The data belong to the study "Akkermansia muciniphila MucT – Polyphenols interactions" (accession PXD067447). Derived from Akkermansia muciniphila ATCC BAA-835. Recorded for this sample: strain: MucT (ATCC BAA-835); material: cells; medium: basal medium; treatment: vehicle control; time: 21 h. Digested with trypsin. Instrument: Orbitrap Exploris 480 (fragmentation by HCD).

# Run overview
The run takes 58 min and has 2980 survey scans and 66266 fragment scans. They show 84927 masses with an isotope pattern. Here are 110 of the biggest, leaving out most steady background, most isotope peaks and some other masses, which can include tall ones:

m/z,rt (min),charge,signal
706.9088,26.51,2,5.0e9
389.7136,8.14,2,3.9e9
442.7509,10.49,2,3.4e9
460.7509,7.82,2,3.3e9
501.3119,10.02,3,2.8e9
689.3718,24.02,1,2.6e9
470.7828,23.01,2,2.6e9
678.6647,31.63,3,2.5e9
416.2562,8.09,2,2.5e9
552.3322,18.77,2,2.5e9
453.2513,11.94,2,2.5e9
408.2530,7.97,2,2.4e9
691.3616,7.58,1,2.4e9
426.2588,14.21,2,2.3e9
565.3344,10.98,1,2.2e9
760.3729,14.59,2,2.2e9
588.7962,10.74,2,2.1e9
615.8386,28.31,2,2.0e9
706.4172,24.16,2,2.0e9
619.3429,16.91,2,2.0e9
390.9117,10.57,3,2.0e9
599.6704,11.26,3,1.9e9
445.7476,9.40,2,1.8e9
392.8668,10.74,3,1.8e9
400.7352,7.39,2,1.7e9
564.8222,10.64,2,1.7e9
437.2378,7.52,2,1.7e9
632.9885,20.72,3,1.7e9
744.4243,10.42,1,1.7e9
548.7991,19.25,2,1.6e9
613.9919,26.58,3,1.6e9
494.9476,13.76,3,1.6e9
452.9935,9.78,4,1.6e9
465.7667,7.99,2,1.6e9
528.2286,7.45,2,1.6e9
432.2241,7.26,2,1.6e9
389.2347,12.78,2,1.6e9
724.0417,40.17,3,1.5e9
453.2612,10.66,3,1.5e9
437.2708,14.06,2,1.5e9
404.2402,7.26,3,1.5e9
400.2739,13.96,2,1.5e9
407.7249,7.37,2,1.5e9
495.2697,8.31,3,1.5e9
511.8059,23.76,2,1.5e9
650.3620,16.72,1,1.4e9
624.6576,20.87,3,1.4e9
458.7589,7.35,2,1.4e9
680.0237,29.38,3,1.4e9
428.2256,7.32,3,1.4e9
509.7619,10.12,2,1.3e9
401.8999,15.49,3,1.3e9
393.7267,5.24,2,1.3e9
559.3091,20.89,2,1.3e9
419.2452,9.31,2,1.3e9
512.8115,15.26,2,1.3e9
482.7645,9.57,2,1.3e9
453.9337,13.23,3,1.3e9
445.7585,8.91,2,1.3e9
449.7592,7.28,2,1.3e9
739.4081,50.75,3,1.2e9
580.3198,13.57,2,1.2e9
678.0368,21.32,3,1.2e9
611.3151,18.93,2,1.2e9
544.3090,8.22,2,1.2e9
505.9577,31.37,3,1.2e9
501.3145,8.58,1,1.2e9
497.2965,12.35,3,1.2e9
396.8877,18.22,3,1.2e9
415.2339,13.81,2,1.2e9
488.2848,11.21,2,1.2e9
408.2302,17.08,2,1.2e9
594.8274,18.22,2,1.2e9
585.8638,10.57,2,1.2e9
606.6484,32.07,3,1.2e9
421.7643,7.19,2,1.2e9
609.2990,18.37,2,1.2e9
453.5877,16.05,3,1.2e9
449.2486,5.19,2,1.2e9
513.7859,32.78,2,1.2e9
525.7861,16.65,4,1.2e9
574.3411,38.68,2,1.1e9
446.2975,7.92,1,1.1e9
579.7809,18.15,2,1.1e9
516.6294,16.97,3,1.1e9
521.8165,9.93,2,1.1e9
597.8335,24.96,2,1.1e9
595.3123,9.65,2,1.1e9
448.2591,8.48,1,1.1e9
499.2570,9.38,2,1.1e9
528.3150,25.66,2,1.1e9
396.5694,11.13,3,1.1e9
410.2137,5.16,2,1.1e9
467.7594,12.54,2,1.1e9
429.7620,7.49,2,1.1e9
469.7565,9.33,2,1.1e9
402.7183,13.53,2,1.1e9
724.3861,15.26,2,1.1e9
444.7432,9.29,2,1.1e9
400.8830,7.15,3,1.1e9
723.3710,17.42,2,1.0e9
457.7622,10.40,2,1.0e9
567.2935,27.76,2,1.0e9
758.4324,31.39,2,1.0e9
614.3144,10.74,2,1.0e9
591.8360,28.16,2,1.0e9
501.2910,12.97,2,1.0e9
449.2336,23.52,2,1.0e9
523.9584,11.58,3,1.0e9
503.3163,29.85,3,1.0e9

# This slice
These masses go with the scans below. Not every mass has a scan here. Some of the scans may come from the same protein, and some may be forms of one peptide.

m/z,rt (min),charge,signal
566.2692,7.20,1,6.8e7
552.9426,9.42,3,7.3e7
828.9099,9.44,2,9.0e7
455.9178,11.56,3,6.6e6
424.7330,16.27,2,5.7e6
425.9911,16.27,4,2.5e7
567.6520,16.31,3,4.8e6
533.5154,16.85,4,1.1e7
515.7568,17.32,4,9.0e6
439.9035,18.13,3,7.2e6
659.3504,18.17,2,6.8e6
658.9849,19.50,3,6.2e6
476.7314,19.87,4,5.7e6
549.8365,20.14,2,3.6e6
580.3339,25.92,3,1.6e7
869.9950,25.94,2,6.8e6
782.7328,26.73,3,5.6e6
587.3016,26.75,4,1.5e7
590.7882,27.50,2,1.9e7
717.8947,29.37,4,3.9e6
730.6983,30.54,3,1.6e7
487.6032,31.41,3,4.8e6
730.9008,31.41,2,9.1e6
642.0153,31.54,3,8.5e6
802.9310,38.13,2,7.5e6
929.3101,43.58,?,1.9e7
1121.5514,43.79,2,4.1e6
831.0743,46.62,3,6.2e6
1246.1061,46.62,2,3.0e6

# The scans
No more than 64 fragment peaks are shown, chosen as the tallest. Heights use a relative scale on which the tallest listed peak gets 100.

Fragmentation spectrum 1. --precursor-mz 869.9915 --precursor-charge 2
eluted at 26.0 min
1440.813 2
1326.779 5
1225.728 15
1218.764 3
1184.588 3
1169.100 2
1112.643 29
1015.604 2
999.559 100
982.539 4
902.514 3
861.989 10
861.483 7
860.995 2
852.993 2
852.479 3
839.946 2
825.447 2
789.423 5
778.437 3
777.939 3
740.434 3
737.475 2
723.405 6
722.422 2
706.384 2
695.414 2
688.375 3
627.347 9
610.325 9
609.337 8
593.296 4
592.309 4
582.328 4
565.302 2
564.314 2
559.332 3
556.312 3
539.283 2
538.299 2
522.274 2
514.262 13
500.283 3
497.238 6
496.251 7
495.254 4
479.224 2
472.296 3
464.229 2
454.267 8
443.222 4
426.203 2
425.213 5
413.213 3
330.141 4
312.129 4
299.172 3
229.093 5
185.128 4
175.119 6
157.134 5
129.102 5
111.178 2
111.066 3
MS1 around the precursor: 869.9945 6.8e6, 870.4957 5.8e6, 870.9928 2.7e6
Candidate peptides:
1. AINNTLLPLTEQQKR (90%)
From: SecDF P1 head subdomain domain-containing protein (Amuc_2142, B2UPS2)
Identified fragments:
* 157.134 = a(2)
* 175.119 = y(1)
* 185.128 = b(2)
* 229.093 = NN internal
* 299.172 = b(3)
* 312.129 = NNT-H2O internal
* 330.141 = NNT internal
* 413.213 = b(4)
* 443.222 = INNT internal
* 496.251 = b(5)-H2O
* 497.238 = b(5)-NH3
* 500.283 = y(8)²⁺
* 514.262 = b(5)
* 559.332 = y(4)
* 609.337 = b(6)-H2O
* 610.325 = b(6)-NH3
* 627.347 = b(6)
* 688.375 = y(5)
* 722.422 = b(7)-H2O
* 723.405 = b(7)-NH3
* 740.434 = b(7)
* 777.939 = y(13)²⁺
* 778.437 = y(13)²⁺ 13C
* 789.423 = y(6)
* 860.995 = prec-H2O²⁺
* 861.483 = prec-NH3²⁺
* 861.989 = prec-NH3²⁺ 13C
* 902.514 = y(7)
* 982.539 = y(8)-NH3
* 999.559 = y(8)
* 1112.643 = y(9)
* 1225.728 = y(10)
* 1326.779 = y(11)
* 1440.813 = y(12)

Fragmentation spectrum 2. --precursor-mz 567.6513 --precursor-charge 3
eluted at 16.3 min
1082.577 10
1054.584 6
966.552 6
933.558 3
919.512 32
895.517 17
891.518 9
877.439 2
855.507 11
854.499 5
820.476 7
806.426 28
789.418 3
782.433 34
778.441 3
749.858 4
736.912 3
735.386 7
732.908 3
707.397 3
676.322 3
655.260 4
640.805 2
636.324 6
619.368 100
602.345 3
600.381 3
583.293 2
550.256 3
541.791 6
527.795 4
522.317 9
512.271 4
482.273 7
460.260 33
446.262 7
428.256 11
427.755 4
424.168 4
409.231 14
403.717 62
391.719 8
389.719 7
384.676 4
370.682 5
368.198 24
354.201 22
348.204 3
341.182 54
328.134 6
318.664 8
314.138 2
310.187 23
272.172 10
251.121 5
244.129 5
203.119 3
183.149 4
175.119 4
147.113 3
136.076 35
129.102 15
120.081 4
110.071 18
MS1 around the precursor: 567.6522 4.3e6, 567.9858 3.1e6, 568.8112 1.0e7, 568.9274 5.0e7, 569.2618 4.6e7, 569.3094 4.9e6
Candidate peptides:
1. HVRENVALYPIHPR (99%)
From: SecDF P1 head subdomain domain-containing protein (Amuc_2142, B2UPS2)
Identified fragments:
* 110.071 = immonium H
* 136.076 = immonium Y
* 175.119 = y(1)
* 272.172 = y(2)
* 310.187 = y(5)²⁺
* 318.664 = b(5)²⁺
* 348.204 = PIH internal
* 368.198 = b(6)²⁺
* 391.719 = y(6)²⁺
* 403.717 = b(7)²⁺
* 409.231 = y(3)
* 460.260 = b(8)²⁺
* 522.317 = y(4)
* 541.791 = b(9)²⁺
* 602.345 = y(5)-NH3
* 619.368 = y(5)
* 636.324 = b(5)
* 707.397 = a(6)
* 732.908 = y(12)²⁺
* 735.386 = b(6)
* 782.433 = y(6)
* 806.426 = b(7)
* 891.518 = a(8)
* 895.517 = y(7)
* 919.512 = b(8)
* 966.552 = y(8)
* 1054.584 = a(9)
* 1082.577 = b(9)

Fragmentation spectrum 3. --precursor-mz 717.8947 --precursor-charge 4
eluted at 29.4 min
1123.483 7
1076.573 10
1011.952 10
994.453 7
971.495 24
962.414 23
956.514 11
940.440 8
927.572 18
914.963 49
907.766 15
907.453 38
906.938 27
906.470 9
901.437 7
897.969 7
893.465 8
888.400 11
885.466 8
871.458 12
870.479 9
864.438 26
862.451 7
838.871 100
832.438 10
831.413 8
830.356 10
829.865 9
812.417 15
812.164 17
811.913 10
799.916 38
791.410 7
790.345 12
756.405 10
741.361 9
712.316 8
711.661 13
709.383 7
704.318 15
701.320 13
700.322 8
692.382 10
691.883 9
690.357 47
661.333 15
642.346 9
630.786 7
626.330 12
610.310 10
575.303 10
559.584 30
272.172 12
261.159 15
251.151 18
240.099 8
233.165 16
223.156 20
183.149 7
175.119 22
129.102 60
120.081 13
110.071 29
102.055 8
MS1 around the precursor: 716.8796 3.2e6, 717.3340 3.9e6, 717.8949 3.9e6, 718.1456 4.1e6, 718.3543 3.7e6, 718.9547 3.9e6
Candidate peptides:
1. LFLKNTPIITESEVEQARIEPERR (90%)
From: SecDF P1 head subdomain domain-containing protein (Amuc_2142, B2UPS2)
Identified fragments:
* 102.055 = immonium E
* 120.081 = immonium F
* 175.119 = y(1)
* 233.165 = a(2)
* 261.159 = b(2)
* 610.310 = y(15)³⁺
* 642.346 = y(10)²⁺
* 691.883 = y(11)²⁺
* 692.382 = y(11)²⁺ 13C
* 756.405 = y(12)²⁺
* 791.410 = y(13)-NH3²⁺
* 799.916 = y(13)²⁺
* 832.438 = y(21)³⁺
* 864.438 = y(14)²⁺
* 914.963 = y(15)²⁺
* 927.572 = b(8)
* 971.495 = y(16)²⁺
* 1076.573 = y(18)²⁺

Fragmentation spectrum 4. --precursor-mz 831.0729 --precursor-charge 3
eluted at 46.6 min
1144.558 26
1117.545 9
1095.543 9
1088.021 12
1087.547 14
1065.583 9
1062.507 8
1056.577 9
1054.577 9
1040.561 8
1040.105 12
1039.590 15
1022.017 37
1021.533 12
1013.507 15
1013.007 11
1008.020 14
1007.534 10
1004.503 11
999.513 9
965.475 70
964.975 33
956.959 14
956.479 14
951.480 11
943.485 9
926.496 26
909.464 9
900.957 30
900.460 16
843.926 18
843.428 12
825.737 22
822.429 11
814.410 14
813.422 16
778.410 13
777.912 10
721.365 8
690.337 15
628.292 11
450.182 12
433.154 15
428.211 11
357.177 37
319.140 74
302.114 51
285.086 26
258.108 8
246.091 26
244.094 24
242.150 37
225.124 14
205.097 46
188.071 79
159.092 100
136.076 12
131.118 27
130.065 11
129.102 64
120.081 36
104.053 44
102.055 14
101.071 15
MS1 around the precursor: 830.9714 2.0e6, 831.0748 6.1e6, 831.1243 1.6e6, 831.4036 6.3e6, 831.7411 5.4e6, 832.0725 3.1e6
Candidate peptides:
1. LQDAAEKGLKTGNDLMNELMNW (99%)
From: AsmA-like C-terminal domain-containing protein (Amuc_1323, B2UKM4)
Identified fragments:
* 101.071 = immonium Q
* 102.055 = immonium E
* 104.053 = immonium M
* 159.092 = immonium W
* 205.097 = y(1)
* 225.124 = b(2)-NH3
* 242.150 = b(2)
* 244.094 = QD internal
* 246.091 = MN internal
* 258.108 = DAA internal
* 302.114 = y(2)-NH3
* 319.140 = y(2)
* 357.177 = b(3)
* 428.211 = b(4)
* 433.154 = y(3)-NH3
* 450.182 = y(3)
* 628.292 = b(6)
* 721.365 = b(14)²⁺
* 777.912 = b(15)²⁺
* 778.410 = b(15)²⁺ 13C
* 813.422 = b(8)
* 843.428 = b(16)²⁺
* 843.926 = b(16)²⁺ 13C
* 900.460 = b(17)²⁺
* 900.957 = b(17)²⁺ 13C
* 909.464 = b(9)-NH3
* 926.496 = b(9)
* 964.975 = b(18)²⁺
* 965.475 = b(18)²⁺ 13C
* 1013.007 = b(19)-NH3²⁺
* 1013.507 = b(19)-NH3²⁺ 13C
* 1021.533 = b(19)²⁺
* 1054.577 = b(10)

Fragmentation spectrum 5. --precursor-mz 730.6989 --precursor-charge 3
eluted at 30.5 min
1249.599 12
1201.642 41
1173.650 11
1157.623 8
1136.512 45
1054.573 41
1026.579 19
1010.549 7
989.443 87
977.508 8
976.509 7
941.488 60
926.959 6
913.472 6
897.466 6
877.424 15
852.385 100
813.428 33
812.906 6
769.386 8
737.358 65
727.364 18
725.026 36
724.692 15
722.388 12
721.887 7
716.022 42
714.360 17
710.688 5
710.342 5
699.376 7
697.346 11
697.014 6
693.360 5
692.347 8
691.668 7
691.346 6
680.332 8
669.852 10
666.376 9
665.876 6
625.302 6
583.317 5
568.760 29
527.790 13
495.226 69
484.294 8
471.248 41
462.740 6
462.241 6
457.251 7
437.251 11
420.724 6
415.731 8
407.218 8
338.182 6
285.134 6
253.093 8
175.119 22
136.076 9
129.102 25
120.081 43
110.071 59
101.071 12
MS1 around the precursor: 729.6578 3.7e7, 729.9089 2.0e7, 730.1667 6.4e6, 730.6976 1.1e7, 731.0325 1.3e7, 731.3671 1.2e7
Candidate peptides:
1. TPERVMVQIFHDGNEVYR (99%)
From: Uncharacterized protein (Amuc_0283, B2UMR9)
Identified fragments:
* 101.071 = immonium Q
* 110.071 = immonium H
* 120.081 = immonium F
* 136.076 = immonium Y
* 175.119 = y(1)
* 253.093 = HD internal
* 285.134 = FH internal
* 338.182 = y(2)
* 407.218 = b(7)²⁺
* 437.251 = y(3)
* 462.241 = b(8)-H2O²⁺
* 462.740 = b(8)-H2O²⁺ 13C
* 471.248 = b(8)²⁺
* 495.226 = y(8)²⁺
* 527.790 = b(9)²⁺
* 568.760 = y(9)²⁺
* 583.317 = b(5)
* 625.302 = y(10)²⁺
* 669.852 = b(11)²⁺
* 680.332 = y(5)
* 697.014 = y(17)³⁺
* 697.346 = y(17)³⁺ 13C
* 714.360 = b(6)
* 724.692 = prec-H2O³⁺
* 725.026 = prec-NH3³⁺
* 727.364 = b(12)²⁺
* 737.358 = y(6)
* 812.906 = b(14)²⁺
* 813.428 = b(7)
* 852.385 = y(7)
* 877.424 = b(15)²⁺
* 926.959 = b(16)²⁺
* 941.488 = b(8)
* 989.443 = y(8)
* 1026.579 = a(9)
* 1054.573 = b(9)
* 1136.512 = y(9)
* 1173.650 = a(10)
* 1201.642 = b(10)
* 1249.599 = y(10)

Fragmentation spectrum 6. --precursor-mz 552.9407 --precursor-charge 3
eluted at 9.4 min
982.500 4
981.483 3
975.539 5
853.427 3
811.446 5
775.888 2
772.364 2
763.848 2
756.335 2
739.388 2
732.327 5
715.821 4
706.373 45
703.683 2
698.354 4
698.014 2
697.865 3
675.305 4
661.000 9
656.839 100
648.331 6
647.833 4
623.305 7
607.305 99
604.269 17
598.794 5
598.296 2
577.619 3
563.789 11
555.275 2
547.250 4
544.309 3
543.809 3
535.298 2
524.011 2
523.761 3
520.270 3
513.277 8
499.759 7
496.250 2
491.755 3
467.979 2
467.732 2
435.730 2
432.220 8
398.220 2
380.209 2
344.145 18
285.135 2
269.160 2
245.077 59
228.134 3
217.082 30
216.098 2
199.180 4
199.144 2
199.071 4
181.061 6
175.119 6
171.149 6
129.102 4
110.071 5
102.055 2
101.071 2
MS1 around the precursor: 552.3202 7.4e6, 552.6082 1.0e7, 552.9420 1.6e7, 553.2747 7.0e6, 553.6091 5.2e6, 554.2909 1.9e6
Candidate peptides:
1. LLNRGAGENGAGDGAER (90%)
2. DEVVSQQNSRPSGPR selected as M+1 (5%)
From: AsmA-like C-terminal domain-containing protein (Amuc_1323, B2UKM4)
Identified fragments, taking the likeliest candidate:
* 102.055 = immonium E
* 175.119 = y(1)
* 199.180 = a(2)
* 269.160 = b(5)-NH3²⁺
* 432.220 = y(4)
* 491.755 = b(10)²⁺
* 547.250 = y(5)
* 604.269 = y(6)
* 675.305 = y(7)
* 715.821 = y(15)²⁺
* 732.327 = y(8)
* 763.848 = y(16)-NH3²⁺
* 772.364 = y(16)²⁺
* 811.446 = b(8)
* 982.500 = b(10)

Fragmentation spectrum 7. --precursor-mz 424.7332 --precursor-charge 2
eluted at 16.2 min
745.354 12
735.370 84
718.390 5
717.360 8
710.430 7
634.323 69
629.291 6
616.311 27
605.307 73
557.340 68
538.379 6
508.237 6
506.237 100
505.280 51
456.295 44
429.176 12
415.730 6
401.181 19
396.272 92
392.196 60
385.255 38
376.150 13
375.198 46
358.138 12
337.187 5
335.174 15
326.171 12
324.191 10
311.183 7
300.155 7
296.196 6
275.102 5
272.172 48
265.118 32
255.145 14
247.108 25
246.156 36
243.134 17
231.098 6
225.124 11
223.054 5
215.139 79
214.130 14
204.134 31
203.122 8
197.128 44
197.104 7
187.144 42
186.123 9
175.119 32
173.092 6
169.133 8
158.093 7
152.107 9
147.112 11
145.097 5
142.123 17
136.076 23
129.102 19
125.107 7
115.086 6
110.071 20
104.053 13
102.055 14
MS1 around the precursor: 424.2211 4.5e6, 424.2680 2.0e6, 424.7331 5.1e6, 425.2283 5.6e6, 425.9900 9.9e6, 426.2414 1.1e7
Candidate peptides:
1. LTEIGMGK (99%)
From: AsmA-like C-terminal domain-containing protein (Amuc_1323, B2UKM4)
Identified fragments:
* 102.055 = immonium E
* 104.053 = immonium M
* 129.102 = y(1)-H2O
* 147.112 = y(1)
* 186.123 = y(2)-H2O
* 187.144 = a(2)
* 197.128 = b(2)-H2O
* 204.134 = y(2)
* 215.139 = b(2)
* 300.155 = EIG internal
* 326.171 = b(3)-H2O
* 335.174 = y(3)
* 392.196 = y(4)
* 415.730 = prec-H2O²⁺
* 505.280 = y(5)
* 616.311 = y(6)-H2O
* 634.323 = y(6)
* 717.360 = y(7)-H2O
* 735.370 = y(7)

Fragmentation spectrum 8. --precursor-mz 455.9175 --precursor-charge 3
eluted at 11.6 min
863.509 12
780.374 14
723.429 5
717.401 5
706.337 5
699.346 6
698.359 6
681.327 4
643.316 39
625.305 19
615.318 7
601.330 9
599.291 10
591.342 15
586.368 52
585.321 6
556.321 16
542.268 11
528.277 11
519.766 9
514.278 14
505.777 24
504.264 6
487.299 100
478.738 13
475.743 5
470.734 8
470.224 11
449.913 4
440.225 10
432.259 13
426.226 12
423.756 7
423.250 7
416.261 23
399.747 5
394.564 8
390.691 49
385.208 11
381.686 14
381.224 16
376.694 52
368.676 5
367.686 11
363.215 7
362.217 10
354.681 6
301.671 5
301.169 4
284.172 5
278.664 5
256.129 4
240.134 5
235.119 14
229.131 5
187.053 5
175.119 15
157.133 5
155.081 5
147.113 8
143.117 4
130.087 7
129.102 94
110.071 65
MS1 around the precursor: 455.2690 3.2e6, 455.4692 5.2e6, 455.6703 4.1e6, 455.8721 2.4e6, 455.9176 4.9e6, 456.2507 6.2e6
Candidate peptides:
1. GGRDGVTHVAGLAR (99%)
From: AsmA-like C-terminal domain-containing protein (Amuc_1323, B2UKM4)
Identified fragments:
* 110.071 = immonium H
* 175.119 = y(1)
* 229.131 = y(2)-NH3
* 362.217 = y(7)²⁺
* 381.686 = b(8)-H2O²⁺
* 390.691 = b(8)²⁺
* 416.261 = y(4)
* 440.225 = b(9)²⁺
* 449.913 = prec-H2O³⁺
* 475.743 = b(10)²⁺
* 487.299 = y(5)
* 542.268 = b(6)
* 586.368 = y(6)
* 615.318 = a(7)
* 625.305 = b(7)-H2O
* 643.316 = b(7)
* 723.429 = y(7)
* 780.374 = b(8)

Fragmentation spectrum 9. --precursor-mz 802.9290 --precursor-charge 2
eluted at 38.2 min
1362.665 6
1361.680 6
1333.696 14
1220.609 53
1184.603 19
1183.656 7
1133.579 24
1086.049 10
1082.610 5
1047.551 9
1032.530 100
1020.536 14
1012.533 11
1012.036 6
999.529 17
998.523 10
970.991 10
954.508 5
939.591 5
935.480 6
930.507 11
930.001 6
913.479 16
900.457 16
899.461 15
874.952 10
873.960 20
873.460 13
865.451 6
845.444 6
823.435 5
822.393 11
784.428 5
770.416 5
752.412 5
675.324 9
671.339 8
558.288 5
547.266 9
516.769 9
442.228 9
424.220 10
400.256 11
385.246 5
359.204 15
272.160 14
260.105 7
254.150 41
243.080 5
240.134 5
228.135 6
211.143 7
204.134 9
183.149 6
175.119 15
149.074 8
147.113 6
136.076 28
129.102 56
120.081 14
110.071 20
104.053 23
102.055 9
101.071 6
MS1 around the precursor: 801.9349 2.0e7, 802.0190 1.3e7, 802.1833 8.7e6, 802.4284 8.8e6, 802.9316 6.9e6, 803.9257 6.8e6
Candidate peptides:
1. GTILSTPLFQGMPSR (99%)
From: SecDF P1 head subdomain domain-containing protein (Amuc_2142, B2UPS2)
Identified fragments:
* 101.071 = immonium Q
* 104.053 = immonium M
* 120.081 = immonium F
* 175.119 = y(1)
* 183.149 = PL-CO internal
* 211.143 = PL internal
* 254.150 = b(3)-H2O
* 272.160 = b(3)
* 359.204 = y(3)
* 385.246 = b(4)
* 516.769 = y(9)²⁺
* 547.266 = y(5)
* 558.288 = y(10)-H2O²⁺
* 675.324 = y(6)
* 822.393 = y(7)
* 935.480 = y(8)
* 1032.530 = y(9)
* 1133.579 = y(10)
* 1220.609 = y(11)
* 1333.696 = y(12)

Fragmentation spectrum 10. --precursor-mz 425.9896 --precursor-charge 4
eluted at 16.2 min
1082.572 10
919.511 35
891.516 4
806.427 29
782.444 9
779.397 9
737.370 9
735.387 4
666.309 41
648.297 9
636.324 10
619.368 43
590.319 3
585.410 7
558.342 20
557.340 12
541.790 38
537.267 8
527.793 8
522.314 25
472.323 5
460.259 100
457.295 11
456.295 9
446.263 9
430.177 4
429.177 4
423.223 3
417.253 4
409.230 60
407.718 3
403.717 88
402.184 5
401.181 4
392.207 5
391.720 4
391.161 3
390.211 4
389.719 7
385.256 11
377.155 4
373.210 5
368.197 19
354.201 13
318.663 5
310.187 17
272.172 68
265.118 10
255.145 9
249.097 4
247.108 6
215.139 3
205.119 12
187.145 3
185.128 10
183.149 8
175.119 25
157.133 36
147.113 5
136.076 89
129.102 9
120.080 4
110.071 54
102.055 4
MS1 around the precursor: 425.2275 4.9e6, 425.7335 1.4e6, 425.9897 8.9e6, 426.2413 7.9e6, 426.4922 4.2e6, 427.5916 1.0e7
The same neutral mass as scan 2, at another charge and at about the same time. The peaks in common include that scan's b(9)²⁺, y(1), y(2), y(3), y(4), y(5), y(5)²⁺ and y(6)²⁺.
Candidate peptides:
1. HVRENVALYPIHPR (99%)
From: SecDF P1 head subdomain domain-containing protein (Amuc_2142, B2UPS2)
Identified fragments:
* 102.055 = immonium E
* 110.071 = immonium H
* 136.076 = immonium Y
* 175.119 = y(1)
* 205.119 = y(3)²⁺
* 255.145 = y(2)-NH3
* 272.172 = y(2)
* 310.187 = y(5)²⁺
* 318.663 = b(5)²⁺
* 368.197 = b(6)²⁺
* 391.720 = y(6)²⁺
* 392.207 = y(3)-NH3
* 403.717 = b(7)²⁺
* 409.230 = y(3)
* 460.259 = b(8)²⁺
* 522.314 = y(4)
* 541.790 = b(9)²⁺
* 590.319 = b(10)²⁺
* 619.368 = y(5)
* 636.324 = b(5)
* 735.387 = b(6)
* 806.427 = b(7)
* 891.516 = a(8)
* 919.511 = b(8)
* 1082.572 = b(9)
Probable second peptide in the scan: ALENFEK (2+), giving y(1) 147.113, b(2) 185.128, y(3) 423.223, y(4) 537.267, y(5) 666.309, y(6) 779.397

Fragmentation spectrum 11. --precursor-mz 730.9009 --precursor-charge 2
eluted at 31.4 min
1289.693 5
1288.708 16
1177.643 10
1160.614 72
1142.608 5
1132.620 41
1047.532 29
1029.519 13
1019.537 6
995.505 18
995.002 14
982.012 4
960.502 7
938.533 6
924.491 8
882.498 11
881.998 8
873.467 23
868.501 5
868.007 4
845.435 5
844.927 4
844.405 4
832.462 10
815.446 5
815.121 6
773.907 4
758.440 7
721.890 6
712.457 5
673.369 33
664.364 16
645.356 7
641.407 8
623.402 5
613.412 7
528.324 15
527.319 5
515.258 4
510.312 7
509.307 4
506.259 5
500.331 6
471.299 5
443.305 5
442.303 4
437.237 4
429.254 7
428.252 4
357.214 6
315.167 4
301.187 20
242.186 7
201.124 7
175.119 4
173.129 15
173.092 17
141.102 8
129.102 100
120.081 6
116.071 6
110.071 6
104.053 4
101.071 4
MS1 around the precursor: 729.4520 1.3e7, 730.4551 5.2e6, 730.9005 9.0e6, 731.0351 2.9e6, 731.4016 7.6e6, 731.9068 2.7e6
Candidate peptides:
1. RPFLMIDSSLKGP (99%)
From: SecDF P1 head subdomain domain-containing protein (Amuc_2142, B2UPS2)
Identified fragments:
* 104.053 = immonium M
* 116.071 = y(1)
* 120.081 = immonium F
* 173.092 = y(2)
* 173.129 = SL-CO internal
* 201.124 = SL internal
* 242.186 = LK internal
* 301.187 = y(3)
* 437.237 = b(7)²⁺
* 645.356 = b(5)
* 664.364 = b(12)-H2O²⁺
* 673.369 = b(12)²⁺
* 721.890 = prec-H2O²⁺
* 758.440 = b(6)
* 873.467 = b(7)
* 960.502 = b(8)
* 1019.537 = a(9)
* 1029.519 = b(9)-H2O
* 1047.532 = b(9)
* 1132.620 = a(10)
* 1142.608 = b(10)-H2O
* 1160.614 = b(10)
* 1288.708 = b(11)

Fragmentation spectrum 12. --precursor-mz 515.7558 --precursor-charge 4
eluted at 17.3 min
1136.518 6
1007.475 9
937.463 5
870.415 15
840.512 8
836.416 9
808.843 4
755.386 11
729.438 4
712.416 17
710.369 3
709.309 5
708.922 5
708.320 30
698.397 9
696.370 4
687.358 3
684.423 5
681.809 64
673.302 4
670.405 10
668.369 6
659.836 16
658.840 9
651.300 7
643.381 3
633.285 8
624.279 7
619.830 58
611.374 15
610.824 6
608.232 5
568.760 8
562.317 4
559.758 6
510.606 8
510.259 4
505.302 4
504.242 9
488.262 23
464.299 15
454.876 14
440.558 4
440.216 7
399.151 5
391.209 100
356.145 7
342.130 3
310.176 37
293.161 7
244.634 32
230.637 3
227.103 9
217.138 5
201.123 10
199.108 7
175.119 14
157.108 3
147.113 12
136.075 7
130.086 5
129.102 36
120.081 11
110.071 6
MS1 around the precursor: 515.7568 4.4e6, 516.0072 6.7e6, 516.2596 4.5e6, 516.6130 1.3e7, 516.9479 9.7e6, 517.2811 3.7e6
Candidate peptides:
1. RYAPPIPEEHDSYCVKR (99%)
From: Uncharacterized protein (Amuc_0283, B2UMR9)
Identified fragments:
* 110.071 = immonium H
* 136.075 = immonium Y
* 157.108 = y(1)-H2O
* 175.119 = y(1)
* 199.108 = PE-CO internal
* 227.103 = PE internal
* 244.634 = b(4)²⁺
* 293.161 = b(5)²⁺
* 356.145 = PEE internal
* 391.209 = b(3)
* 454.876 = y(11)³⁺
* 488.262 = b(4)
* 504.242 = y(8)²⁺
* 559.758 = y(9)-H2O²⁺
* 568.760 = y(9)²⁺
* 608.232 = PEEHD internal
* 624.279 = y(10)-H2O²⁺
* 633.285 = y(10)²⁺
* 670.405 = a(6)
* 673.302 = y(11)-NH3²⁺
* 681.809 = y(11)²⁺
* 698.397 = b(6)
* 755.386 = y(6)
* 870.415 = y(7)
* 1007.475 = y(8)
* 1136.518 = y(9)
Probable second peptide in the scan: RPPIFTKGPEDYK (3+), giving y(1) 147.113, y(2) 310.176, b(4) 464.299, y(5) 651.300, y(6) 708.320, b(6) 712.416, y(7) 836.416, b(7) 840.512, y(8) 937.463

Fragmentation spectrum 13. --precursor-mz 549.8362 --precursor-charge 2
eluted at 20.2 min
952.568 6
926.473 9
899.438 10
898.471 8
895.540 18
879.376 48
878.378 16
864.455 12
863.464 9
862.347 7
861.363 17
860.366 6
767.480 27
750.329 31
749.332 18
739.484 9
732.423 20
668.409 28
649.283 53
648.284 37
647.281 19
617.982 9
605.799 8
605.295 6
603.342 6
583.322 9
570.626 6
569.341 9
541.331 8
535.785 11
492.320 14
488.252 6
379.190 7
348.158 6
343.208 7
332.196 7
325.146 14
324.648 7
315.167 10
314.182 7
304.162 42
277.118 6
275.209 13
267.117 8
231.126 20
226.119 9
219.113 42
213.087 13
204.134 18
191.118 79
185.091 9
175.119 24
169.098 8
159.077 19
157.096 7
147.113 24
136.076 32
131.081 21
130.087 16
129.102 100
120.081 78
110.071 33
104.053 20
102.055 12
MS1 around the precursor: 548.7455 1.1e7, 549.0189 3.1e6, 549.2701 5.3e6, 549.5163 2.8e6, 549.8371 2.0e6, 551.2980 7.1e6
Candidate peptides:
1. DRLALVVQGK (99%)
From: SecDF P1 head subdomain domain-containing protein (Amuc_2142, B2UPS2)
Identified fragments:
* 129.102 = y(1)-H2O
* 130.087 = y(1)-NH3
* 147.113 = y(1)
* 204.134 = y(2)
* 314.182 = y(3)-H2O
* 315.167 = y(3)-NH3
* 332.196 = y(3)
* 492.320 = y(9)²⁺
* 541.331 = prec-NH3²⁺
* 569.341 = b(5)
* 668.409 = b(6)
* 739.484 = a(7)
* 767.480 = b(7)
* 895.540 = b(8)
* 952.568 = b(9)

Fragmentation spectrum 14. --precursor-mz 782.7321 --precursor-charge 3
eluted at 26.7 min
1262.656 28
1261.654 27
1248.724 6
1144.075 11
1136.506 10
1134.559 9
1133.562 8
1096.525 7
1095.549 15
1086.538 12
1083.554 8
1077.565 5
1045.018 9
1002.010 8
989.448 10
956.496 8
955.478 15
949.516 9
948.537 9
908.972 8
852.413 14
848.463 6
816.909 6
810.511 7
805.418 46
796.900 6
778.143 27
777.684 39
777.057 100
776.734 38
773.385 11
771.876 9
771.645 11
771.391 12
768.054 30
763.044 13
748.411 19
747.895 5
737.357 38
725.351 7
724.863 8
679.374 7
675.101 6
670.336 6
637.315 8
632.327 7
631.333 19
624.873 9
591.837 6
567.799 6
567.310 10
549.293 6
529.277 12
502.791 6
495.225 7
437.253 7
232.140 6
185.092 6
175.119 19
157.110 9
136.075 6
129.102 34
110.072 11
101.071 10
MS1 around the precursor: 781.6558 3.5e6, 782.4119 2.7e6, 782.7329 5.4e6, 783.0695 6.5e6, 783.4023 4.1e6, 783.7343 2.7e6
Against scan 5, this peptide measures about 156.10 Da heavier. Recurring here: scan 5's y(1), y(3), y(6), y(8), y(8)²⁺ and y(9). Moved by the same mass, divided by the ion's charge: that scan's b(8)²⁺ to 549.293 (b(9)²⁺ here), b(11)²⁺ to 747.895 (b(12)²⁺ here), b(12)²⁺ to 805.418 (b(13)²⁺ here), b(15)²⁺ to 955.478 (b(16)²⁺ here).
Candidate peptides:
1. RTPERVMVQIFHDGNEVYR (99%)
From: Uncharacterized protein (Amuc_0283, B2UMR9)
Identified fragments:
* 101.071 = immonium Q
* 110.072 = immonium H
* 136.075 = immonium Y
* 157.110 = y(1)-H2O
* 175.119 = y(1)
* 437.253 = y(3)
* 495.225 = y(8)²⁺
* 549.293 = b(9)²⁺
* 679.374 = b(11)²⁺
* 737.357 = y(6)
* 747.895 = b(12)²⁺
* 776.734 = prec-H2O³⁺
* 777.057 = prec-NH3³⁺
* 796.900 = b(13)-NH3²⁺
* 805.418 = b(13)²⁺
* 955.478 = b(16)²⁺
* 989.448 = y(8)
* 1045.018 = y(17)²⁺
* 1086.538 = b(18)²⁺
* 1095.549 = y(18)²⁺
* 1136.506 = y(9)

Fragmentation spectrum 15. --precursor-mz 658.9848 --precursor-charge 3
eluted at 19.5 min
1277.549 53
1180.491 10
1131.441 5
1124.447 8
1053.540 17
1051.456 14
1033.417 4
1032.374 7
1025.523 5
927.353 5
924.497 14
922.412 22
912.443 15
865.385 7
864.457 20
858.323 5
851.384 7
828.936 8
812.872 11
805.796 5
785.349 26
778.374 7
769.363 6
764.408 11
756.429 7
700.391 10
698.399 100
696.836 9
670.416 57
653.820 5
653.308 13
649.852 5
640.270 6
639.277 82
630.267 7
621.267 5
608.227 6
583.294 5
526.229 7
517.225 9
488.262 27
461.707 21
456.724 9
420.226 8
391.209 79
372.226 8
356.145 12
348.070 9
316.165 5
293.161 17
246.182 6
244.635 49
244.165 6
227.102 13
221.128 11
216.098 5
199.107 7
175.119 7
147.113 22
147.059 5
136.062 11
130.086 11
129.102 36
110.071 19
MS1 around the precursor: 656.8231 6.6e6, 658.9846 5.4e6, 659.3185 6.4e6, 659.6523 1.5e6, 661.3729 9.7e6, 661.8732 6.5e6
Compared with scan 12, the neutral mass is about 85.06 Da lighter. Recurring here: that scan's b(3), b(4), b(4)²⁺, b(5)²⁺ and b(6). Moved by the same mass, divided by the ion's charge: scan 12's y(7) to 785.349 (y(6) here), y(8) to 922.412 (y(7) here), y(8)²⁺ to 461.707 (y(7)²⁺ here), y(9) to 1051.456 (y(8) here), y(9)²⁺ to 526.229 (y(8)²⁺ here).
Candidate peptides:
1. RYAPPIPEEHDSYC(+71.04)VK (90%)
From: Uncharacterized protein (Amuc_0283, B2UMR9)
Identified fragments:
* 110.071 = immonium H
* 129.102 = y(1)-H2O
* 130.086 = y(1)-NH3
* 147.113 = y(1)
* 199.107 = PE-CO internal
* 227.102 = PE internal
* 244.635 = b(4)²⁺
* 246.182 = y(2)
* 293.161 = b(5)²⁺
* 356.145 = PEE internal
* 391.209 = b(3)
* 420.226 = y(3)
* 461.707 = y(7)²⁺
* 488.262 = b(4)
* 517.225 = y(8)-H2O²⁺
* 526.229 = y(8)²⁺
* 583.294 = y(4)
* 608.227 = PEEHD internal
* 630.267 = y(10)-H2O²⁺
* 639.277 = y(10)²⁺
* 653.308 = b(11)²⁺
* 696.836 = b(12)²⁺
* 698.399 = b(6)
* 769.363 = b(13)-H2O²⁺
* 778.374 = b(13)²⁺
* 785.349 = y(6)
* 865.385 = b(14)²⁺
* 922.412 = y(7)
* 924.497 = b(8)
* 1051.456 = y(8)
* 1053.540 = b(9)
* 1180.491 = y(9)
* 1277.549 = y(10)

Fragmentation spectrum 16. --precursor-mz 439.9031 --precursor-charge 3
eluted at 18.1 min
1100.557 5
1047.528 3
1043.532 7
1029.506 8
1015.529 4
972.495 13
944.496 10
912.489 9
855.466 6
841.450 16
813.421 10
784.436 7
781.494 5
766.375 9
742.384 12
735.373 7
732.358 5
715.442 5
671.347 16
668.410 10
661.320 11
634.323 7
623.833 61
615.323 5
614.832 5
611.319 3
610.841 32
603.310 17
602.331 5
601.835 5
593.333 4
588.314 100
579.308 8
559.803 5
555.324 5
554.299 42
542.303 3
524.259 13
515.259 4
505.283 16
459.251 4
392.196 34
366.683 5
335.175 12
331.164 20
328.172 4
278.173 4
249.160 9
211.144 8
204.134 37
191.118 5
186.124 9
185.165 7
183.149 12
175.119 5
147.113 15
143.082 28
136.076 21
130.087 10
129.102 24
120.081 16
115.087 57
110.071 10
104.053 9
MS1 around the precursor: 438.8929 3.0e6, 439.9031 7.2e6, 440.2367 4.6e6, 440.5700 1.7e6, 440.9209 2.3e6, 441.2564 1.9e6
Against scan 7, the neutral mass is about 469.24 Da heavier. Shared peaks include scan 7's y(1), y(2), y(3), y(4), y(5), y(6) and y(7).
Candidate peptides:
1. AAGNRLTEIGMGK (99%)
From: AsmA-like C-terminal domain-containing protein (Amuc_1323, B2UKM4)
Identified fragments:
* 104.053 = immonium M
* 115.087 = a(2)
* 129.102 = y(1)-H2O
* 130.087 = y(1)-NH3
* 143.082 = b(2)
* 147.113 = y(1)
* 186.124 = y(2)-H2O
* 204.134 = y(2)
* 328.172 = GNR internal
* 335.175 = y(3)
* 392.196 = y(4)
* 505.283 = y(5)
* 559.803 = y(10)²⁺
* 579.308 = y(11)-H2O²⁺
* 588.314 = y(11)²⁺
* 614.832 = y(12)-H2O²⁺
* 615.323 = y(12)-NH3²⁺
* 623.833 = y(12)²⁺
* 634.323 = y(6)
* 735.373 = y(7)
* 813.421 = b(8)

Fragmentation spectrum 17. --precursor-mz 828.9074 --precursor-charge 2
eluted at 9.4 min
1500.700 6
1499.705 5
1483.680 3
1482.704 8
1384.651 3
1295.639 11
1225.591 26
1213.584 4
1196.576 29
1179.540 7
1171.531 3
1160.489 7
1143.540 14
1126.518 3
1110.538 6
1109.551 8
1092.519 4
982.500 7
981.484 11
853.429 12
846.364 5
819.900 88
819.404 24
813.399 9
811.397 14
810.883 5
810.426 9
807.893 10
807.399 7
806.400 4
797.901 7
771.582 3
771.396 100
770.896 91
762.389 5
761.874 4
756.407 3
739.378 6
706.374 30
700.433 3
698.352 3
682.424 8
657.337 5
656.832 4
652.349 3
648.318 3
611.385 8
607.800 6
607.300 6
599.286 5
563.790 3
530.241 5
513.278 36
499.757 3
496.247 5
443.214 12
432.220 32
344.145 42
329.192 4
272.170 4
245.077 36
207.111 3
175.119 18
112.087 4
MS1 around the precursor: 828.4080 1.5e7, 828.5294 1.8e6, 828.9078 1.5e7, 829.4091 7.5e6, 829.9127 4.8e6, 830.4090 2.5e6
Candidate peptides:
1. DEVVSQQNSRPSGPR selected as M+1 (90%)
Identified fragments:
* 112.087 = immonium R-NH3
* 175.119 = y(1)
* 245.077 = b(2)
* 272.170 = y(2)
* 329.192 = y(3)
* 344.145 = b(3)
* 443.214 = b(4)
* 496.247 = y(5)-NH3
* 499.757 = y(9)²⁺
* 513.278 = y(5)
* 530.241 = b(5)
* 563.790 = y(10)²⁺
* 607.300 = y(11)²⁺
* 607.800 = y(11)²⁺ 13C
* 648.318 = y(12)-NH3²⁺
* 652.349 = y(6)-NH3
* 656.832 = y(12)²⁺
* 657.337 = y(12)²⁺ 13C
* 706.374 = y(13)²⁺
* 739.378 = y(7)-NH3
* 756.407 = y(7)
* 762.389 = y(14)-NH3²⁺
* 770.896 = y(14)²⁺
* 771.396 = y(14)²⁺ 13C
* 819.404 = prec-H2O²⁺
* 819.900 = prec-NH3²⁺
* 853.429 = y(8)-NH3
* 981.484 = y(9)-NH3
* 1109.551 = y(10)-NH3
* 1126.518 = b(10)-NH3
* 1143.540 = b(10)
* 1196.576 = y(11)-NH3
* 1213.584 = y(11)
* 1295.639 = y(12)-NH3
* 1384.651 = b(13)

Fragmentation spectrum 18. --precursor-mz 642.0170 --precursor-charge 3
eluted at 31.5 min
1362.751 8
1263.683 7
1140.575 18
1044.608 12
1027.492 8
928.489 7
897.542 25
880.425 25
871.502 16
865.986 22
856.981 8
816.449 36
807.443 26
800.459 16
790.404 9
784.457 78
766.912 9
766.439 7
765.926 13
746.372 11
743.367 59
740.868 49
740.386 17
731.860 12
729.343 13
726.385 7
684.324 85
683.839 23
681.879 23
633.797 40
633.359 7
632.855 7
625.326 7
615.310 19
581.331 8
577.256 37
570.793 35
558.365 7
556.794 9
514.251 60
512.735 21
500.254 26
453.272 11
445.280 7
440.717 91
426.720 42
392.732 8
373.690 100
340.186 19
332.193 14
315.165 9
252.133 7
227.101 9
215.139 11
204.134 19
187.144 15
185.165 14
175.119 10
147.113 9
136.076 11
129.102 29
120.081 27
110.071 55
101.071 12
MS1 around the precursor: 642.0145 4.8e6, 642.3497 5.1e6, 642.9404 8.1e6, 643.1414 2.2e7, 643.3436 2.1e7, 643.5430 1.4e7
Candidate peptides:
1. SRELEQHFLPELLQGK (99%)
From: SecDF P1 head subdomain domain-containing protein (Amuc_2142, B2UPS2)
Identified fragments:
* 101.071 = immonium Q
* 110.071 = immonium H
* 120.081 = immonium F
* 129.102 = y(1)-H2O
* 147.113 = y(1)
* 204.134 = y(2)
* 227.101 = PE internal
* 315.165 = y(3)-NH3
* 332.193 = y(3)
* 340.186 = LPE internal
* 392.732 = y(7)²⁺
* 440.717 = b(7)²⁺
* 445.280 = y(4)
* 453.272 = LPEL internal
* 514.251 = b(8)²⁺
* 558.365 = y(5)
* 570.793 = b(9)²⁺
* 581.331 = PELLQ internal
* 615.310 = b(5)
* 683.839 = b(11)²⁺
* 740.386 = b(12)²⁺
* 743.367 = b(6)
* 766.439 = y(7)-H2O
* 784.457 = y(7)
* 880.425 = b(7)
* 897.542 = y(8)
* 1027.492 = b(8)
* 1044.608 = y(9)
* 1140.575 = b(9)

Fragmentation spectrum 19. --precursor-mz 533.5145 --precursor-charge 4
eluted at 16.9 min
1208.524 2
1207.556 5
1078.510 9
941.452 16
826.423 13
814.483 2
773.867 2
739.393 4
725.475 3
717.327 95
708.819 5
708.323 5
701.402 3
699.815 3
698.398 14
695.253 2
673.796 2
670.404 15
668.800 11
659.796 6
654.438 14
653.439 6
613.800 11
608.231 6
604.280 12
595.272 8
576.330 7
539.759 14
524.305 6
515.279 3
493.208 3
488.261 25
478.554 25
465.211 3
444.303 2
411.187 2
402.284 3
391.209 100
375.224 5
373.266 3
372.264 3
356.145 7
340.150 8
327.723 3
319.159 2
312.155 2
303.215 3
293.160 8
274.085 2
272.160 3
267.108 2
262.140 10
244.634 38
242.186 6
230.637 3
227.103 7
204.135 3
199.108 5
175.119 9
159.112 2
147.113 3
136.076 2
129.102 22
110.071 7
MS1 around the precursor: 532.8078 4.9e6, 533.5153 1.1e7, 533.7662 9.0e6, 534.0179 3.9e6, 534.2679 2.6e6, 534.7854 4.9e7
Compared with scan 12, the neutral mass is about 71.03 Da heavier. Recurring here: that scan's b(3), b(4), b(4)²⁺, b(5)²⁺, b(6) and y(1). Moved by the same mass, divided by the ion's charge: that scan's y(6) to 826.423, y(7) to 941.452, y(8) to 1078.510, y(8)²⁺ to 539.759, y(9) to 1207.556.
Candidate peptides:
1. RYAPPIPEEHDSYC(+71.04)VKR (90%)
From: Uncharacterized protein (Amuc_0283, B2UMR9)
Identified fragments:
* 110.071 = immonium H
* 136.076 = immonium Y
* 175.119 = y(1)
* 199.108 = PE-CO internal
* 227.103 = PE internal
* 244.634 = b(4)²⁺
* 267.108 = EH internal
* 293.160 = b(5)²⁺
* 303.215 = y(2)
* 356.145 = PEE internal
* 391.209 = b(3)
* 402.284 = y(3)
* 478.554 = y(11)³⁺
* 488.261 = b(4)
* 493.208 = PEEH internal
* 539.759 = y(8)²⁺
* 576.330 = y(4)
* 595.272 = y(9)-H2O²⁺
* 604.280 = y(9)²⁺
* 608.231 = PEEHD internal
* 659.796 = y(10)-H2O²⁺
* 668.800 = y(10)²⁺
* 670.404 = a(6)
* 698.398 = b(6)
* 708.323 = y(11)-H2O²⁺
* 708.819 = y(11)-NH3²⁺
* 717.327 = y(11)²⁺
* 739.393 = y(5)
* 773.867 = y(12)²⁺
* 826.423 = y(6)
* 941.452 = y(7)
* 1078.510 = y(8)
* 1207.556 = y(9)

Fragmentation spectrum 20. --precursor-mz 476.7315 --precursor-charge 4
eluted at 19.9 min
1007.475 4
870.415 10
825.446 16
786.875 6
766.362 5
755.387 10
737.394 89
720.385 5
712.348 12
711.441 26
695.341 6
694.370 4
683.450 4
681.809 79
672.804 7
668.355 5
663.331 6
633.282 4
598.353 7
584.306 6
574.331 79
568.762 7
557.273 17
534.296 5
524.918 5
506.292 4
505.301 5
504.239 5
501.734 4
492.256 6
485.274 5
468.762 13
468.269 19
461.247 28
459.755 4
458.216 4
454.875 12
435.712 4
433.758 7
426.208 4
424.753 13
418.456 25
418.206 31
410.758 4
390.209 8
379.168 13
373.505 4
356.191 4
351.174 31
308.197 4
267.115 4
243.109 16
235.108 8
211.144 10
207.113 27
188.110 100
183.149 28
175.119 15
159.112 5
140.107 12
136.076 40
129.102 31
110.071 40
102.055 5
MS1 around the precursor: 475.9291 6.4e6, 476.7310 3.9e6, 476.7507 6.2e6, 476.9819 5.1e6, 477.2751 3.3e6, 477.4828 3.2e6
Relative to scan 12, the neutral mass is about 156.10 Da lighter. The peaks in common include scan 12's y(6), y(7), y(8), y(8)²⁺, y(9)²⁺, y(10)²⁺, y(11)²⁺ and y(11)³⁺. Moved by the same mass: scan 12's b(3) to 235.108 (b(2) here).
Candidate peptides:
1. YAPPIPEEHDSYCVKR (99%)
From: Uncharacterized protein (Amuc_0283, B2UMR9)
Identified fragments:
* 102.055 = immonium E
* 110.071 = immonium H
* 136.076 = immonium Y
* 175.119 = y(1)
* 207.113 = a(2)
* 235.108 = b(2)
* 308.197 = PPI internal
* 418.206 = y(14)⁴⁺
* 418.456 = y(14)⁴⁺ 13C
* 435.712 = y(7)²⁺
* 454.875 = y(11)³⁺
* 504.239 = y(8)²⁺
* 524.918 = y(13)³⁺
* 534.296 = PPIPE internal
* 557.273 = y(14)³⁺
* 568.762 = y(9)²⁺
* 633.282 = y(10)²⁺
* 663.331 = PPIPEE internal
* 668.355 = y(5)
* 672.804 = y(11)-H2O²⁺
* 681.809 = y(11)²⁺
* 755.387 = y(6)
* 786.875 = y(13)²⁺
* 870.415 = y(7)
* 1007.475 = y(8)
Probable second peptide in the scan: KLQDILHS (2+), giving y(2) 243.109, y(3) 356.191, b(4) 485.274, y(5) 584.306, b(5) 598.353, b(6) 711.441, y(7) 825.446

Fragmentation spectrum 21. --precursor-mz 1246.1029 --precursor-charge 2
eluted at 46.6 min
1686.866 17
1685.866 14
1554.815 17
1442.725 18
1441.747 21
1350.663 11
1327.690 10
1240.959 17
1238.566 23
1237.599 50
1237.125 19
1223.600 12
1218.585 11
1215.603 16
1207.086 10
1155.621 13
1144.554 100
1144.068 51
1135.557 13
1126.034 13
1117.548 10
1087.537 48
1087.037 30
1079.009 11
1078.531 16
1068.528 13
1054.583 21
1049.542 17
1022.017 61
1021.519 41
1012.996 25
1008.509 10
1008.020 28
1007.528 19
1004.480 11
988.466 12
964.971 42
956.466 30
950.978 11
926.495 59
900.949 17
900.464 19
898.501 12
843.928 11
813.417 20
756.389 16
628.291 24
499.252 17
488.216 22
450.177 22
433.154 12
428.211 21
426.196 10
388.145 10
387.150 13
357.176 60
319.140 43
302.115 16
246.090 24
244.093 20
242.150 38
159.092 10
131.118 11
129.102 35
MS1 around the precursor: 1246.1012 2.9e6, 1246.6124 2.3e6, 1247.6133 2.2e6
Same neutral mass as scan 4, at another charge and at about the same time. Shared peaks include that scan's b(8), b(9), b(10), b(17)²⁺, b(18)²⁺, b(19)²⁺, y(2) and y(3).
Candidate peptides:
1. LQDAAEKGLKTGNDLMNELMNW (99%)
From: AsmA-like C-terminal domain-containing protein (Amuc_1323, B2UKM4)
Identified fragments:
* 159.092 = immonium W
* 242.150 = b(2)
* 244.093 = QD internal
* 246.090 = MN internal
* 302.115 = y(2)-NH3
* 319.140 = y(2)
* 357.176 = b(3)
* 387.150 = DAAE internal
* 388.145 = TGND internal
* 428.211 = b(4)
* 433.154 = y(3)-NH3
* 450.177 = y(3)
* 488.216 = LMNE internal
* 499.252 = b(5)
* 628.291 = b(6)
* 756.389 = b(7)
* 813.417 = b(8)
* 898.501 = a(9)
* 900.464 = b(17)²⁺
* 926.495 = b(9)
* 956.466 = b(18)-NH3²⁺
* 964.971 = b(18)²⁺
* 988.466 = y(17)-NH3²⁺
* 1012.996 = b(19)-NH3²⁺
* 1021.519 = b(19)²⁺
* 1022.017 = b(19)²⁺ 13C
* 1054.583 = b(10)
* 1078.531 = b(20)-NH3²⁺
* 1087.037 = b(20)²⁺
* 1087.537 = b(20)²⁺ 13C
* 1135.557 = b(21)-NH3²⁺
* 1144.068 = b(21)²⁺
* 1155.621 = b(11)
* 1237.599 = prec-NH3²⁺
* 1441.747 = b(14)
* 1554.815 = b(15)
* 1685.866 = b(16)
* 1686.866 = b(16) 13C

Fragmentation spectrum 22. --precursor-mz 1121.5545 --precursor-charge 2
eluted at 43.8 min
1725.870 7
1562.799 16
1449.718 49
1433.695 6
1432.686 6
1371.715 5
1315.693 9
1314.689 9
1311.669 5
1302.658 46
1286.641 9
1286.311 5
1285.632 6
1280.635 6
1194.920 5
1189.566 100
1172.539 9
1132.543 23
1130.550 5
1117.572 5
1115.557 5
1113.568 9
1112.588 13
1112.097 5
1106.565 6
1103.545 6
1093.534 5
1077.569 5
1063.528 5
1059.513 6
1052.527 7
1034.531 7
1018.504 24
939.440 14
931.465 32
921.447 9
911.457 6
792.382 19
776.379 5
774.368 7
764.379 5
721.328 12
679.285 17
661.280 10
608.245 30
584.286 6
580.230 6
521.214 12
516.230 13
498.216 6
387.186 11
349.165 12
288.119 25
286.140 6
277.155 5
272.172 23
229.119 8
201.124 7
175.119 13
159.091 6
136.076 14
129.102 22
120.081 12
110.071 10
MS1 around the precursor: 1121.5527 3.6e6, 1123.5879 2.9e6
Candidate peptides:
1. TGEVEYLFLGNSPIISGDCAR selected as M+1 (99%)
From: SecDF P1 head subdomain domain-containing protein (Amuc_2142, B2UPS2)
Identified fragments:
* 120.081 = immonium F
* 136.076 = immonium Y
* 175.119 = y(1)
* 201.124 = IS internal
* 229.119 = EV internal
* 277.155 = YL internal
* 286.140 = GEV internal
* 288.119 = b(3)
* 349.165 = y(3)
* 387.186 = b(4)
* 498.216 = b(5)-H2O
* 516.230 = b(5)
* 521.214 = y(5)
* 608.245 = y(6)
* 661.280 = b(6)-H2O
* 679.285 = b(6)
* 721.328 = y(7)
* 764.379 = a(7)
* 774.368 = b(7)-H2O
* 792.382 = b(7)
* 911.457 = a(8)
* 921.447 = b(8)-H2O
* 931.465 = y(9)
* 939.440 = b(8)
* 1018.504 = y(10)
* 1034.531 = b(9)-H2O
* 1052.527 = b(9)
* 1132.543 = y(11)
* 1172.539 = y(12)-NH3
* 1189.566 = y(12)
* 1285.632 = y(13)-NH3
* 1286.641 = y(13)-NH3 13C
* 1302.658 = y(13)
* 1432.686 = y(14)-NH3
* 1433.695 = y(14)-NH3 13C
* 1449.718 = y(14)
* 1562.799 = y(15)
* 1725.870 = y(16)

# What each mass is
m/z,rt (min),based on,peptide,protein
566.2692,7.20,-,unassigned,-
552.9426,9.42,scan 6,LLNRGAGENGAGDGAER,AsmA-like C-terminal domain-containing protein (B2UKM4)
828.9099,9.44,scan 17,DEVVSQQNSRPSGPR selected as M+1,-
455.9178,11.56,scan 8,GGRDGVTHVAGLAR,AsmA-like C-terminal domain-containing protein (B2UKM4)
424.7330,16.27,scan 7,LTEIGMGK,AsmA-like C-terminal domain-containing protein (B2UKM4)
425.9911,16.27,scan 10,HVRENVALYPIHPR,SecDF P1 head subdomain domain-containing protein (B2UPS2)
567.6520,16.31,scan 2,HVRENVALYPIHPR,SecDF P1 head subdomain domain-containing protein (B2UPS2)
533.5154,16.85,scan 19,RYAPPIPEEHDSYC(+71.04)VKR,Uncharacterized protein (B2UMR9)
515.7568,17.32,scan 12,RYAPPIPEEHDSYCVKR,Uncharacterized protein (B2UMR9)
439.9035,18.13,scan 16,AAGNRLTEIGMGK,AsmA-like C-terminal domain-containing protein (B2UKM4)
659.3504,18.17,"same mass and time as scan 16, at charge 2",AAGNRLTEIGMGK,AsmA-like C-terminal domain-containing protein (B2UKM4)
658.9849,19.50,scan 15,RYAPPIPEEHDSYC(+71.04)VK,Uncharacterized protein (B2UMR9)
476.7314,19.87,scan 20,YAPPIPEEHDSYCVKR,Uncharacterized protein (B2UMR9)
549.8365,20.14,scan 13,DRLALVVQGK,SecDF P1 head subdomain domain-containing protein (B2UPS2)
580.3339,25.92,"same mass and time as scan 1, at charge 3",AINNTLLPLTEQQKR,SecDF P1 head subdomain domain-containing protein (B2UPS2)
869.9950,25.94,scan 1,AINNTLLPLTEQQKR,SecDF P1 head subdomain domain-containing protein (B2UPS2)
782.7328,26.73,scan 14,RTPERVMVQIFHDGNEVYR,Uncharacterized protein (B2UMR9)
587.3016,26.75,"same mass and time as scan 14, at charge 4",RTPERVMVQIFHDGNEVYR,Uncharacterized protein (B2UMR9)
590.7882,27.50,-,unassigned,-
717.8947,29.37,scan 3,LFLKNTPIITESEVEQARIEPERR,SecDF P1 head subdomain domain-containing protein (B2UPS2)
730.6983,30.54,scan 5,TPERVMVQIFHDGNEVYR,Uncharacterized protein (B2UMR9)
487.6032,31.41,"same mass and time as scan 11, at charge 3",RPFLMIDSSLKGP,SecDF P1 head subdomain domain-containing protein (B2UPS2)
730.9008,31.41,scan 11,RPFLMIDSSLKGP,SecDF P1 head subdomain domain-containing protein (B2UPS2)
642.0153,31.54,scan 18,SRELEQHFLPELLQGK,SecDF P1 head subdomain domain-containing protein (B2UPS2)
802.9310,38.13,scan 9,GTILSTPLFQGMPSR,SecDF P1 head subdomain domain-containing protein (B2UPS2)
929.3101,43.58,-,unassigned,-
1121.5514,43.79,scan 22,TGEVEYLFLGNSPIISGDCAR selected as M+1,SecDF P1 head subdomain domain-containing protein (B2UPS2)
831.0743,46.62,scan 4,LQDAAEKGLKTGNDLMNELMNW,AsmA-like C-terminal domain-containing protein (B2UKM4)
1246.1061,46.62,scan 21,LQDAAEKGLKTGNDLMNELMNW,AsmA-like C-terminal domain-containing protein (B2UKM4)

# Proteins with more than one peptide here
- Scans 1, 2, 3, 9, 10, 11, 13, 18 and 22: 8 peptides of SecDF P1 head subdomain domain-containing protein (Amuc_2142, B2UPS2). These scans cover residues 39-62, 89-98, 184-204, 248-262, 281-325 and 482-494 of its 494 residues.
- Scans 4, 6, 7, 8, 16 and 21: 5 peptides of AsmA-like C-terminal domain-containing protein (Amuc_1323, B2UKM4). These scans cover residues 295-308, 438-450, 461-477 and 498-519 of its 519 residues.
- Scans 5, 12, 14, 15, 19 and 20: 5 peptides of Uncharacterized protein (Amuc_0283, B2UMR9). These scans cover residues 44-78 of its 87 residues.